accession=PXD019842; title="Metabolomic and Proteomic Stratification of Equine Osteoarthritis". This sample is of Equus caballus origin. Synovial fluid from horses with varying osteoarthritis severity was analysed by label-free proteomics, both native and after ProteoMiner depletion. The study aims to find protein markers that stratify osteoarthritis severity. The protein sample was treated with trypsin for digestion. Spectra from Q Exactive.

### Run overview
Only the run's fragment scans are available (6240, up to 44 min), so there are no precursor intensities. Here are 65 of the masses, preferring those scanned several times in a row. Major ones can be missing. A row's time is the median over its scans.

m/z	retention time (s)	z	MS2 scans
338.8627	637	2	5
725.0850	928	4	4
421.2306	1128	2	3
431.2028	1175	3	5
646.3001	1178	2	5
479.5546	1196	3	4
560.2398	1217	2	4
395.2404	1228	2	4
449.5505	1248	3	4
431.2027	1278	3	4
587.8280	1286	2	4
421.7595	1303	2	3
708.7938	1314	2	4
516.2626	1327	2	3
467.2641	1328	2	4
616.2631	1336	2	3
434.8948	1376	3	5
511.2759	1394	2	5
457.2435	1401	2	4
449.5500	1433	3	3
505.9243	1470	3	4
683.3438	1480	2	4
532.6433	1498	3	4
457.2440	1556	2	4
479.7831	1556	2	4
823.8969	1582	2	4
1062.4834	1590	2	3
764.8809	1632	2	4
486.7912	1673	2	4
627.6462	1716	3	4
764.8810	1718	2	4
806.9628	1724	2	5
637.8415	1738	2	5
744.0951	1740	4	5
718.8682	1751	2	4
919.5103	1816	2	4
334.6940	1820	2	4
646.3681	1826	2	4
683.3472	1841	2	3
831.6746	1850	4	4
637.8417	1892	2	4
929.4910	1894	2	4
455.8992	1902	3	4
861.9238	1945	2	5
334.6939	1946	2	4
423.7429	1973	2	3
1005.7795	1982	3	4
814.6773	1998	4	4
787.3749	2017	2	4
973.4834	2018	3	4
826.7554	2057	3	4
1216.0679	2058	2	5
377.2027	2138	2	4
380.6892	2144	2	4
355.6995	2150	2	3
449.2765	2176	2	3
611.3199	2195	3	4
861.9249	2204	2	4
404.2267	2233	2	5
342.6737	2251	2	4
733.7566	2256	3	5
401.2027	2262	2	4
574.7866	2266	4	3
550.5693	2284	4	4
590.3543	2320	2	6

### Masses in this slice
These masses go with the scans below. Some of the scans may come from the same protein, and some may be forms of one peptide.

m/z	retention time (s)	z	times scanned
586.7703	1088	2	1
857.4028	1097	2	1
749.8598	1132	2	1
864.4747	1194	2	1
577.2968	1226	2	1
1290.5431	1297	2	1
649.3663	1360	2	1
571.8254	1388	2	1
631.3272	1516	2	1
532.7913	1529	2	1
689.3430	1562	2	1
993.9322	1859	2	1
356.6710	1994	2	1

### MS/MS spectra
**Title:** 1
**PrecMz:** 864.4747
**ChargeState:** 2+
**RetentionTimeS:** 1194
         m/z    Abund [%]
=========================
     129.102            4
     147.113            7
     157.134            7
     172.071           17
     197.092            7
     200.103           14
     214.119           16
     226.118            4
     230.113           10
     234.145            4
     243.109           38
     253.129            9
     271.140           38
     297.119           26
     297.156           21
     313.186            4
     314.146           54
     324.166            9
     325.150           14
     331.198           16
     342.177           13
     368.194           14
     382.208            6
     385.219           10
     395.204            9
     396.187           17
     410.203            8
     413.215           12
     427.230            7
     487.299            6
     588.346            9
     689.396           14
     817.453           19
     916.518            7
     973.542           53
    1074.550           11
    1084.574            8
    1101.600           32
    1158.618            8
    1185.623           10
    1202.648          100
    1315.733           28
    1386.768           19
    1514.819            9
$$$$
First choice: VNGAAITQGVQTTRPSK
Reliability: secure
Could also be: n/a
Explained peaks: 129.102 y1-18, 147.113 y1, 172.071 internal-NG, 197.092 b2-17, 200.103 internal-GAA, 214.119 b2, 230.113 internal-TQ, 234.145 y2, 243.109 internal-NGA, 253.129 b3-18, 271.140 b3, 313.186 y3-18, 314.146 internal-NGAA, 324.166 b4-18, 325.150 b4-17, 331.198 y3, 342.177 b4, 385.219 a5, 395.204 b5-18, 396.187 b5-17, 413.215 b5, 487.299 y4, 588.346 y5, 689.396 y6, 817.453 y7, 916.518 y8, 973.542 y9, 1084.574 y10-17, 1101.600 y10, 1185.623 y11-17, 1202.648 y11, 1315.733 y12, 1386.768 y13, 1514.819 y15

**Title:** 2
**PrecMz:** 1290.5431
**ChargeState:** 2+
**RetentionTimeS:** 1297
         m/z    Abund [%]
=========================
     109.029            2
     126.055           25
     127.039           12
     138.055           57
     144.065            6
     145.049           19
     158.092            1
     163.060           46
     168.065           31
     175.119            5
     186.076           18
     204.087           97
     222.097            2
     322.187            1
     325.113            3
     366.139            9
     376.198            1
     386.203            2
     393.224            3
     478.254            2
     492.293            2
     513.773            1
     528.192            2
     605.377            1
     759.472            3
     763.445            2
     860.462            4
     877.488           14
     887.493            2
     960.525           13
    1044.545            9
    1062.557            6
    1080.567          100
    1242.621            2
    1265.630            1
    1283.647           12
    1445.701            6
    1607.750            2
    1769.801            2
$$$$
First choice: N(+1702.58)GTLVAFR
Reliability: probable
Could also be: n/a
Explained peaks: 138.055 HexNAc fragment oxonium, 144.065 HexNAc fragment oxonium, 158.092 y1-17, 168.065 HexNAc-2H2O oxonium, 175.119 y1, 186.076 HexNAc-H2O oxonium, 204.087 HexNAc oxonium, 322.187 y2, 366.139 HexHexNAc oxonium, 376.198 y3-17, 386.203 b4, 393.224 y3, 492.293 y4, 528.192 Hex2HexNAc oxonium, 605.377 y5, 763.445 y7, 877.488 Y0, 1080.567 Y1, 1283.647 Y2, 1445.701 Y3, 1607.750 Y4, 1769.801 Y5

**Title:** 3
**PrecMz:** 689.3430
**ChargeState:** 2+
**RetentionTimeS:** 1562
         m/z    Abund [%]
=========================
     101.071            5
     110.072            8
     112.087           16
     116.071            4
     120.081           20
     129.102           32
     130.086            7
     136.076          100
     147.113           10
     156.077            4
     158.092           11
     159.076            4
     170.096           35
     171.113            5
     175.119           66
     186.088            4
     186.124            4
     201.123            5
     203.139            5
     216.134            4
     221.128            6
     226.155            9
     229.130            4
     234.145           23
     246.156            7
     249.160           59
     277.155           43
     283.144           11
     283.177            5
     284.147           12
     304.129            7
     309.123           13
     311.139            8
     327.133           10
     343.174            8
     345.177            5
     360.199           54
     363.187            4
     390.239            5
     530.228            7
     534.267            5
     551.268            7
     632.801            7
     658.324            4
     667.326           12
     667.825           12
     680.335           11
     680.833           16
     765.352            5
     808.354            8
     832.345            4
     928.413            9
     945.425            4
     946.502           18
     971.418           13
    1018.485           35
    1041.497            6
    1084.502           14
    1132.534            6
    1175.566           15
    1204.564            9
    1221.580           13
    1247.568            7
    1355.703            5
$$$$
First choice: IYLYTLNDNAR and a sodium ion in place of a proton (+21.982 Da), position not fixed by the fragments
Reliability: probable
Could also be: n/a
Explained peaks: 112.087 imm R-17, 136.076 imm Y, 158.092 y1-17, 175.119 y1, 186.088 internal-NA, 229.130 y2-17, 246.156 y2, 249.160 a2, 277.155 b2, 343.174 y3-17, 360.199 y3, 390.239 b3, 551.268 y9^2, 632.801 y10^2, 680.335 precursor-18^2, 680.833 precursor-17^2, 808.354 y7-17, 971.418 y8-17, 1018.485 b8, 1084.502 y9-17, 1132.534 b9, 1247.568 y10-17

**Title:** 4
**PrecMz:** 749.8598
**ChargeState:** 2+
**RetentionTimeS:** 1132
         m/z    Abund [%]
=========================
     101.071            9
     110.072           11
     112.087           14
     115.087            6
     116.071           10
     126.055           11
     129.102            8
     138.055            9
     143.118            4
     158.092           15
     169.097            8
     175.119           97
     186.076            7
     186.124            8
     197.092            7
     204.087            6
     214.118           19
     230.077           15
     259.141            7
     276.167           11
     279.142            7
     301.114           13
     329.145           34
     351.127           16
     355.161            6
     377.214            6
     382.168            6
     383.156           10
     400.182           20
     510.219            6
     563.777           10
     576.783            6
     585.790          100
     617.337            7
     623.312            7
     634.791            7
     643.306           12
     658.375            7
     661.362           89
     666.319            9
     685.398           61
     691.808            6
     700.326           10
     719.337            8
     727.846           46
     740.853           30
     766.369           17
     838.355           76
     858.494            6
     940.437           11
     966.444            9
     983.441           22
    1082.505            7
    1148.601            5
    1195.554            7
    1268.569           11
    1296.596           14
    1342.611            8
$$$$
First choice: VNDAVTTDGVQTTR with a sodium ion in place of a proton (+21.982 Da); the site is not settled
Reliability: probable
Could also be: n/a
Explained peaks: 101.071 imm Q, 112.087 imm R-17, 158.092 y1-17, 175.119 y1, 186.124 a2, 197.092 b2-17, 214.118 b2, 230.077 internal-ND, 259.141 y2-17, 276.167 y2, 301.114 internal-NDA, 329.145 b3, 377.214 y3, 382.168 b4-18, 383.156 b4-17, 400.182 b4, 576.783 y11-18^2, 585.790 y11^2, 634.791 y12-17^2, 643.306 y12^2, 661.362 y6, 691.808 y13-17^2, 700.326 y13^2, 740.853 precursor-18^2, 838.355 b8, 983.441 y9-17, 1082.505 y10-17, 1268.569 y12-17

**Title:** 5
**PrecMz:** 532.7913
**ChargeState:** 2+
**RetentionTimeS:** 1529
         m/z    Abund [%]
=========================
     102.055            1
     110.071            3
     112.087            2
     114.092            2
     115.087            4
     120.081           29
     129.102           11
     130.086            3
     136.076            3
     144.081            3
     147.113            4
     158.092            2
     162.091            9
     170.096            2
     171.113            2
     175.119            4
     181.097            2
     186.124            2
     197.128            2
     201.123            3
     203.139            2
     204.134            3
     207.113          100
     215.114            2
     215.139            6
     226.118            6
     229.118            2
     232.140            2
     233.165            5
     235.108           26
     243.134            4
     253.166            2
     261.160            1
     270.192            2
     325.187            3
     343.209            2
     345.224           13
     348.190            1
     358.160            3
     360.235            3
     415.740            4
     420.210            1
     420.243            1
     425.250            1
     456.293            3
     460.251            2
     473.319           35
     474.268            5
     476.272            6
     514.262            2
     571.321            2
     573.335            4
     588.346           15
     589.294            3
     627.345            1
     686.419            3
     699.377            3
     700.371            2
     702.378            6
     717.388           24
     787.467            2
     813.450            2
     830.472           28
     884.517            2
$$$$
First choice: SFLEDLRGK
Reliability: secure
Could also be: n/a
Explained peaks: 102.055 imm E, 112.087 imm R-17, 120.081 imm F, 129.102 y1-18, 130.086 y1-17, 147.113 y1, 186.124 y2-18, 201.123 internal-DL-28, 204.134 y2, 207.113 a2, 215.139 internal-LE-28, 229.118 internal-DL, 233.165 internal-FL-28, 235.108 b2, 243.134 internal-LE, 261.160 internal-FL, 270.192 internal-LR, 343.209 y3-17, 348.190 b3, 358.160 internal-LED, 360.235 y3, 415.740 y7^2, 456.293 y4-17, 473.319 y4, 514.262 internal-EDLR, 571.321 y5-17, 588.346 y5, 699.377 y6-18, 717.388 y6, 813.450 y7-17, 830.472 y7

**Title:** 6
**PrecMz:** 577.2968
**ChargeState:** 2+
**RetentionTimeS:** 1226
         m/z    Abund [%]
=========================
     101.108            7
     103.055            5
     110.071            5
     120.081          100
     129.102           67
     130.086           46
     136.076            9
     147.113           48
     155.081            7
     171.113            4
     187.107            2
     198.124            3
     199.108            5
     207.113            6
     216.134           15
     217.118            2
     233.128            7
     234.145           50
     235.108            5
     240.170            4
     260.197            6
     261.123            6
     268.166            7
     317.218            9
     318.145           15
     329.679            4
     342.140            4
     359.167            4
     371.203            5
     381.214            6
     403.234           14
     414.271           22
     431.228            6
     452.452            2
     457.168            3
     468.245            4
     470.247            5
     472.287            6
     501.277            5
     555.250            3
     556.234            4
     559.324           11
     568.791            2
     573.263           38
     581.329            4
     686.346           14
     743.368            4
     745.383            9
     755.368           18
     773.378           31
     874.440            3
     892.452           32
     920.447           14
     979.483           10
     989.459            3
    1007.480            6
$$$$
First choice: VDRSDLSFSK
Reliability: secure
Could also be: n/a
Explained peaks: 101.108 imm K, 120.081 imm F, 129.102 y1-18, 130.086 y1-17, 147.113 y1, 187.107 a2, 207.113 internal-SF-28, 216.134 y2-18, 217.118 y2-17, 234.145 y2, 235.108 internal-SF, 359.167 internal-DRS, 371.203 b3, 381.214 y3, 468.245 y4, 470.247 y8^2, 555.250 b5-18, 556.234 b5-17, 573.263 b5, 581.329 y5, 686.346 b6, 745.383 a7, 755.368 b7-18, 773.378 b7, 892.452 a8, 920.447 b8, 979.483 a9, 989.459 b9-18, 1007.480 b9

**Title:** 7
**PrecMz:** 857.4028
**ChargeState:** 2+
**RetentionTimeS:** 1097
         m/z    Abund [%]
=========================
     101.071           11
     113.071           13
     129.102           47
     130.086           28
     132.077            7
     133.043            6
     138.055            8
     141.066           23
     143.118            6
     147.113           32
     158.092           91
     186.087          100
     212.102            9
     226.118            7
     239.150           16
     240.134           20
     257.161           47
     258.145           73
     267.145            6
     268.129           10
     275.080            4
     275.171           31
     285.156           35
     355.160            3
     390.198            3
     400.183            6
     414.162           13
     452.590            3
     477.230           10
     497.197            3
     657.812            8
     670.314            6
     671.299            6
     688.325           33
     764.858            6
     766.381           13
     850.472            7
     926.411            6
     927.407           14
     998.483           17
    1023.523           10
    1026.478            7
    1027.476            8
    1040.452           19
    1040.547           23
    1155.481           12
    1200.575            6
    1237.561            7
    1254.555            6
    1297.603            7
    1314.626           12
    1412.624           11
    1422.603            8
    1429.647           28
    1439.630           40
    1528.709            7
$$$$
First choice: NAVDNC(+57.02)PRVPNSDQK
Reliability: secure
Could also be: n/a
Explained peaks: 101.071 imm Q, 129.102 y1-18, 130.086 y1-17, 133.043 imm C(cam), 147.113 y1, 158.092 a2, 186.087 b2, 212.102 internal-PN, 257.161 a3, 258.145 y2-17, 267.145 b3-18, 268.129 b3-17, 275.080 internal-NC(+57.02), 275.171 y2, 285.156 b3, 390.198 y3, 400.183 b4, 414.162 internal-PNSD, 477.230 y4, 497.197 b5-17, 657.812 y11^2, 670.314 y6-18, 671.299 y6-17, 688.325 y6, 764.858 y13^2, 927.407 b8, 998.483 a9, 1023.523 y9-17, 1026.478 b9, 1027.476 b9+i, 1040.547 y9, 1200.575 y10, 1297.603 y11-17, 1314.626 y11, 1412.624 y12-17, 1422.603 b13-17, 1429.647 y12, 1439.630 b13, 1528.709 y13

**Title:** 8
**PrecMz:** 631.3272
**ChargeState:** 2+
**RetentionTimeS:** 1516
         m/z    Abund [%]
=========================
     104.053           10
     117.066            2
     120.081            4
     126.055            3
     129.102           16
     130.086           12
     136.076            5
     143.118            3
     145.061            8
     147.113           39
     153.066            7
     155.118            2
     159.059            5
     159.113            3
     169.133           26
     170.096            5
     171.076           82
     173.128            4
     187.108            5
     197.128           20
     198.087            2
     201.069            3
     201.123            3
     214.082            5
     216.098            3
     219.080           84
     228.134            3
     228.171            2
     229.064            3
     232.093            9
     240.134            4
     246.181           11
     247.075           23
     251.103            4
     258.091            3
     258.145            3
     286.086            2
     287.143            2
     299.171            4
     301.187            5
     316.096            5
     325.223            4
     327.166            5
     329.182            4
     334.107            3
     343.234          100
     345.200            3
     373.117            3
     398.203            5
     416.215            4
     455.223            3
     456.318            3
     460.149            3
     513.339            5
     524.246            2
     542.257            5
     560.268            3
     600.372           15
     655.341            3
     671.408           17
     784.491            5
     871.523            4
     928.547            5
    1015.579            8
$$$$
First choice: DMSGSLASGIPVK
Reliability: secure
Could also be: n/a
Explained peaks: 104.053 imm M, 117.066 internal-SG-28, 129.102 y1-18, 130.086 y1-17, 145.061 internal-SG, 147.113 y1, 169.133 internal-PV-28, 173.128 internal-SL-28, 197.128 internal-PV, 198.087 internal-ASG-18, 201.123 internal-SL, 214.082 internal-SGS-18, 216.098 internal-ASG, 219.080 a2, 228.171 y2-18, 229.064 b2-18, 232.093 internal-SGS, 240.134 internal-GSL-18, 246.181 y2, 247.075 b2, 258.145 internal-GSL, 316.096 b3-18, 325.223 y3-18, 329.182 internal-GSLA, 334.107 b3, 343.234 y3, 373.117 b4-18, 456.318 y4, 460.149 b5-18, 513.339 y5, 600.372 y6, 671.408 y7, 784.491 y8, 871.523 y9, 928.547 y10, 1015.579 y11

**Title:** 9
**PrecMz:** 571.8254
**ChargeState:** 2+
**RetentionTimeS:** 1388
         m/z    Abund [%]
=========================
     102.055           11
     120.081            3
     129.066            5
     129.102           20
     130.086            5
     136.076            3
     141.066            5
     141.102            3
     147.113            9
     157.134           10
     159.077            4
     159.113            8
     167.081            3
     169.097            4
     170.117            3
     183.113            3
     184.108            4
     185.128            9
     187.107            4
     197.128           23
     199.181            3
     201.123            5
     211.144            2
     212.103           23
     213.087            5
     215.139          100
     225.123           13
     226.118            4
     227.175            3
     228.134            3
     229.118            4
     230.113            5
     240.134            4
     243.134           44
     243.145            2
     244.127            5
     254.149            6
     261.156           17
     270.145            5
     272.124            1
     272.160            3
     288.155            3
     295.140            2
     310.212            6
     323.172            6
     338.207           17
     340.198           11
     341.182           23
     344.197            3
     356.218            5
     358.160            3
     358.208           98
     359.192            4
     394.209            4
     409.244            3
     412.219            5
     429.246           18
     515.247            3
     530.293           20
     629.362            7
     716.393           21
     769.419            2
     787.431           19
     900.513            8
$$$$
First choice: ELLASVTAPNK
Reliability: secure
Could also be: n/a
Explained peaks: 102.055 a1, 129.102 y1-18, 130.086 y1-17, 141.066 internal-AS-18, 141.102 internal-AP-28, 147.113 y1, 157.134 internal-LA-28, 159.077 internal-AS, 159.113 internal-SV-28, 169.097 internal-AP, 183.113 internal-VT-18, 184.108 internal-PN-28, 185.128 internal-LA, 187.107 internal-SV, 199.181 internal-LL-28, 201.123 internal-VT, 212.103 internal-PN, 215.139 a2, 225.123 b2-18, 227.175 internal-LL, 243.134 b2, 243.145 y2-18, 244.127 y2-17, 254.149 internal-LAS-18, 261.156 y2, 270.145 internal-TAP, 272.160 internal-LAS, 288.155 internal-SVT, 338.207 b3-18, 340.198 y3-18, 341.182 y3-17, 356.218 b3, 358.208 y3, 359.192 internal-ASVT, 409.244 b4-18, 412.219 y4-17, 429.246 y4, 530.293 y5, 629.362 y6, 716.393 y7, 769.419 y8-18, 787.431 y8, 900.513 y9

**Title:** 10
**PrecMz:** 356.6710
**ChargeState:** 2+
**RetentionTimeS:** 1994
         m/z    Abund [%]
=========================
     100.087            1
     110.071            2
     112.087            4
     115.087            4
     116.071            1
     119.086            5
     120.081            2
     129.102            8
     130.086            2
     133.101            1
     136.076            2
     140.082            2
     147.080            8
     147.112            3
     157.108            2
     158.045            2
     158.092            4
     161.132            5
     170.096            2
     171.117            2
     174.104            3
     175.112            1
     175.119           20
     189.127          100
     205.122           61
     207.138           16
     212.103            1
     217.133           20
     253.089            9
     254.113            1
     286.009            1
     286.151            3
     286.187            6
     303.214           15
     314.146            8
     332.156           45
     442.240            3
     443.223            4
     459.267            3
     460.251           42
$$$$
First choice: unidentified

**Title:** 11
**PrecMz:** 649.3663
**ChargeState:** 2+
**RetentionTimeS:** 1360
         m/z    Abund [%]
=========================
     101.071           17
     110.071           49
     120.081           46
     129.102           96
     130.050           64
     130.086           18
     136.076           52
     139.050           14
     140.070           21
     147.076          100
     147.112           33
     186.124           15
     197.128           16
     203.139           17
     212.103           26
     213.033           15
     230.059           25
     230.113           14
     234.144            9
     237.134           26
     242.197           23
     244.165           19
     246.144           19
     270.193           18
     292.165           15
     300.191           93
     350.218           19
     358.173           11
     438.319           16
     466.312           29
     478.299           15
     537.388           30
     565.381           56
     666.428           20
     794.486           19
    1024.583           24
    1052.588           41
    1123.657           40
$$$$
First choice: RIPVVTQGSNVQ
Reliability: secure
Could also be: n/a
Explained peaks: 101.071 imm Q, 130.050 y1-17, 147.076 y1, 242.197 a2, 246.144 y2, 270.193 b2, 300.191 internal-VVT, 350.218 b3-17, 358.173 internal-GSNV, 438.319 a4, 466.312 b4, 537.388 a5, 565.381 b5, 666.428 b6, 794.486 b7, 1024.583 a10, 1052.588 b10

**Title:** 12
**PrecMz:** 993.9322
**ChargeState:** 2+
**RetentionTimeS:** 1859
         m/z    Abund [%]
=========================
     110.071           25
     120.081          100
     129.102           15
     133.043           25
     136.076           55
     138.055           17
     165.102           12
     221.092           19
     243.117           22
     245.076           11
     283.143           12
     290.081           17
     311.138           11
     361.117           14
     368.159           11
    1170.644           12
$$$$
First choice: YGFC(+57.02)EAADQFHVLDEVS
Reliability: uncertain
Could also be: n/a
Explained peaks: 110.071 imm H, 120.081 imm F, 133.043 imm C(cam), 136.076 imm Y, 221.092 b2, 245.076 internal-DE, 290.081 internal-C(+57.02)E, 361.117 internal-C(+57.02)EA, 368.159 b3

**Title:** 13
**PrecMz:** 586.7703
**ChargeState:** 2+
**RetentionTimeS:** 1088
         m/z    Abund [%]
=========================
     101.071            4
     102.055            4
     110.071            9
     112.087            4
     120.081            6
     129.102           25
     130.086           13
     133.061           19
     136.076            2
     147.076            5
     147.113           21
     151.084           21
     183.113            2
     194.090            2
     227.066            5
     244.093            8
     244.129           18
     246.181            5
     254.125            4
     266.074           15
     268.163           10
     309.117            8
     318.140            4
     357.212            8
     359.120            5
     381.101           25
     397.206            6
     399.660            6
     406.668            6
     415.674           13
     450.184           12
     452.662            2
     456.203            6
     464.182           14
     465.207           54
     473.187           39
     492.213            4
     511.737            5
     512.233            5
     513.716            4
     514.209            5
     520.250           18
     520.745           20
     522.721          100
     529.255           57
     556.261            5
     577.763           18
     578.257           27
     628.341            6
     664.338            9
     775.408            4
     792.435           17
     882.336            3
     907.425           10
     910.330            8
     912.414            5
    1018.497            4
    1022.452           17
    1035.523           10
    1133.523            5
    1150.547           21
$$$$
First choice: DQDFNREVK plus a sodium ion in place of a proton (+21.982 Da), site not determined
Reliability: probable
Could also be: n/a
Explained peaks: 101.071 imm Q, 102.055 imm E, 112.087 imm R-17, 120.081 imm F, 129.102 y1-18, 130.086 y1-17, 147.113 y1, 246.181 y2, 266.074 b2, 357.212 y3-18, 381.101 b3, 399.660 b6^2, 464.182 b7^2, 513.716 b8^2, 577.763 precursor-18^2, 578.257 precursor-17^2, 628.341 y5-17, 775.408 y6-17, 792.435 y6, 910.330 b7-17, 1018.497 y8-17, 1035.523 y8

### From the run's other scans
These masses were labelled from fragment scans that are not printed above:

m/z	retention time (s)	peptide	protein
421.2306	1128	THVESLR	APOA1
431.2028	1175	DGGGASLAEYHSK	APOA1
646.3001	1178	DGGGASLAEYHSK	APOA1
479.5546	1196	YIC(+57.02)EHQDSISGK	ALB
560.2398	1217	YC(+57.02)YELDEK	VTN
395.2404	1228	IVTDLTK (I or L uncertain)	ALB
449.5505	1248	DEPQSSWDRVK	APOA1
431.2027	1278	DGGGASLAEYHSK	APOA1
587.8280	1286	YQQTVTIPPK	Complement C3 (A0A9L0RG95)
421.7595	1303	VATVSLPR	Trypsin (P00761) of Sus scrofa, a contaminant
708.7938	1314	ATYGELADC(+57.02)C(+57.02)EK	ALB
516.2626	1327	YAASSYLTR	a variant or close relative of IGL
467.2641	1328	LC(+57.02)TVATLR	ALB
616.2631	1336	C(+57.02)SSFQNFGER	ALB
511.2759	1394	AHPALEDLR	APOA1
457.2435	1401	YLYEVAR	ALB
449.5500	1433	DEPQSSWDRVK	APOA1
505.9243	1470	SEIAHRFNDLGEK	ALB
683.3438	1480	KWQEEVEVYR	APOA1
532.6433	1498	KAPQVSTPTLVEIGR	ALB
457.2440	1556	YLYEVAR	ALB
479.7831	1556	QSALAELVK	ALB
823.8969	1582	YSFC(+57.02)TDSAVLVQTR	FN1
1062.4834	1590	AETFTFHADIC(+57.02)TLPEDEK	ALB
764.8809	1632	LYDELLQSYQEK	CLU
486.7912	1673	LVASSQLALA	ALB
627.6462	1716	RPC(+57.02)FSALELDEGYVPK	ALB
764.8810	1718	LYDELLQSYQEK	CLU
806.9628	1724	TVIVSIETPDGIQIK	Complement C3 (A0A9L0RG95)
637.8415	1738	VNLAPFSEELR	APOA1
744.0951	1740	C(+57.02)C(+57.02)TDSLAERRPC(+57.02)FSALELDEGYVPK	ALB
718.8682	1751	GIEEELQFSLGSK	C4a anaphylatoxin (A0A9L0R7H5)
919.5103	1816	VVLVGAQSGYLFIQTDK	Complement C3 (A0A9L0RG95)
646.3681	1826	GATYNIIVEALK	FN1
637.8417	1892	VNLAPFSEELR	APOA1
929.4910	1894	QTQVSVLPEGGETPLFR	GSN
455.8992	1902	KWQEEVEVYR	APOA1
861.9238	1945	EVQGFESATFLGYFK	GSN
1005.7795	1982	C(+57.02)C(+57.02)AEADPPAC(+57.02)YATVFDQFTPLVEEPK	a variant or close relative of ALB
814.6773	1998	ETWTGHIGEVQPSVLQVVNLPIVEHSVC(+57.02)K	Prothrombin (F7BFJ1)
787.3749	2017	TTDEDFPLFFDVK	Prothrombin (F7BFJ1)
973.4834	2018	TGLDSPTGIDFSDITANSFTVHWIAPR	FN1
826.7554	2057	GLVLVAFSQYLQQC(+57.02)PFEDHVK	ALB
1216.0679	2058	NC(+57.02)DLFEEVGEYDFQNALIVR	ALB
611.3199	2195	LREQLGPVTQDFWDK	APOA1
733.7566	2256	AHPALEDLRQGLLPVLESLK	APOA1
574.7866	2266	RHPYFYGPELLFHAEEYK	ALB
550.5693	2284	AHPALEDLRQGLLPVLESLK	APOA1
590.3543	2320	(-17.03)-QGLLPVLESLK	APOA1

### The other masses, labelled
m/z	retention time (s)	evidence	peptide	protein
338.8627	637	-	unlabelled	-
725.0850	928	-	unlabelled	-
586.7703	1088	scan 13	DQDFNREVK with a sodium ion in place of a proton (+21.982 Da) (unlocalised)	Prothrombin (F7BFJ1)
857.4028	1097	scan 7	NAVDNC(+57.02)PRVPNSDQK	COMP
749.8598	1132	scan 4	VNDAVTTDGVQTTR, carrying a sodium ion in place of a proton (+21.982 Da) at an undetermined site	a variant or close relative of IGL
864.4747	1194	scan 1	VNGAAITQGVQTTRPSK	a variant or close relative of IGL
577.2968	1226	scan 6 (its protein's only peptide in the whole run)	VDRSDLSFSK	B2M (rests on one peptide)
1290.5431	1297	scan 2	N(+1702.58)GTLVAFR	SMB domain-containing protein (F6VTD3)
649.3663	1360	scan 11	RIPVVTQGSNVQ	Complement C3 (A0A9L0RG95)
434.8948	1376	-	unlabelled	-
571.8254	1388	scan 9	ELLASVTAPNK	SERPINF1
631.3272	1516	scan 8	DMSGSLASGIPVK	C4a anaphylatoxin (A0A9L0R7H5)
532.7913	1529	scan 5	SFLEDLRGK	BPIFA2
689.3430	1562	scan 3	IYLYTLNDNAR with a sodium ion in place of a proton (+21.982 Da); the site is not settled	FN1
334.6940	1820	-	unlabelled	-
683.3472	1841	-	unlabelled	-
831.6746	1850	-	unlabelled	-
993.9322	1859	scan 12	YGFC(+57.02)EAADQFHVLDEVS (only a guess)	C8G, if the peptide is right
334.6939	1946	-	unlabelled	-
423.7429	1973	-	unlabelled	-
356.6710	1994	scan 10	unlabelled	-
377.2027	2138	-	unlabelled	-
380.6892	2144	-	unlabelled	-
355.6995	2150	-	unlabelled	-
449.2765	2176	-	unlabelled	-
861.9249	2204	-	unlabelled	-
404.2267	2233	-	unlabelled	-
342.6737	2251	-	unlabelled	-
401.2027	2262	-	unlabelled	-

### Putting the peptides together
- Scans 1 and 4: 2 peptides of Immmunoglobulin lambda light chain variable region (IGL, A0A0A1E6G2) or of its close relatives.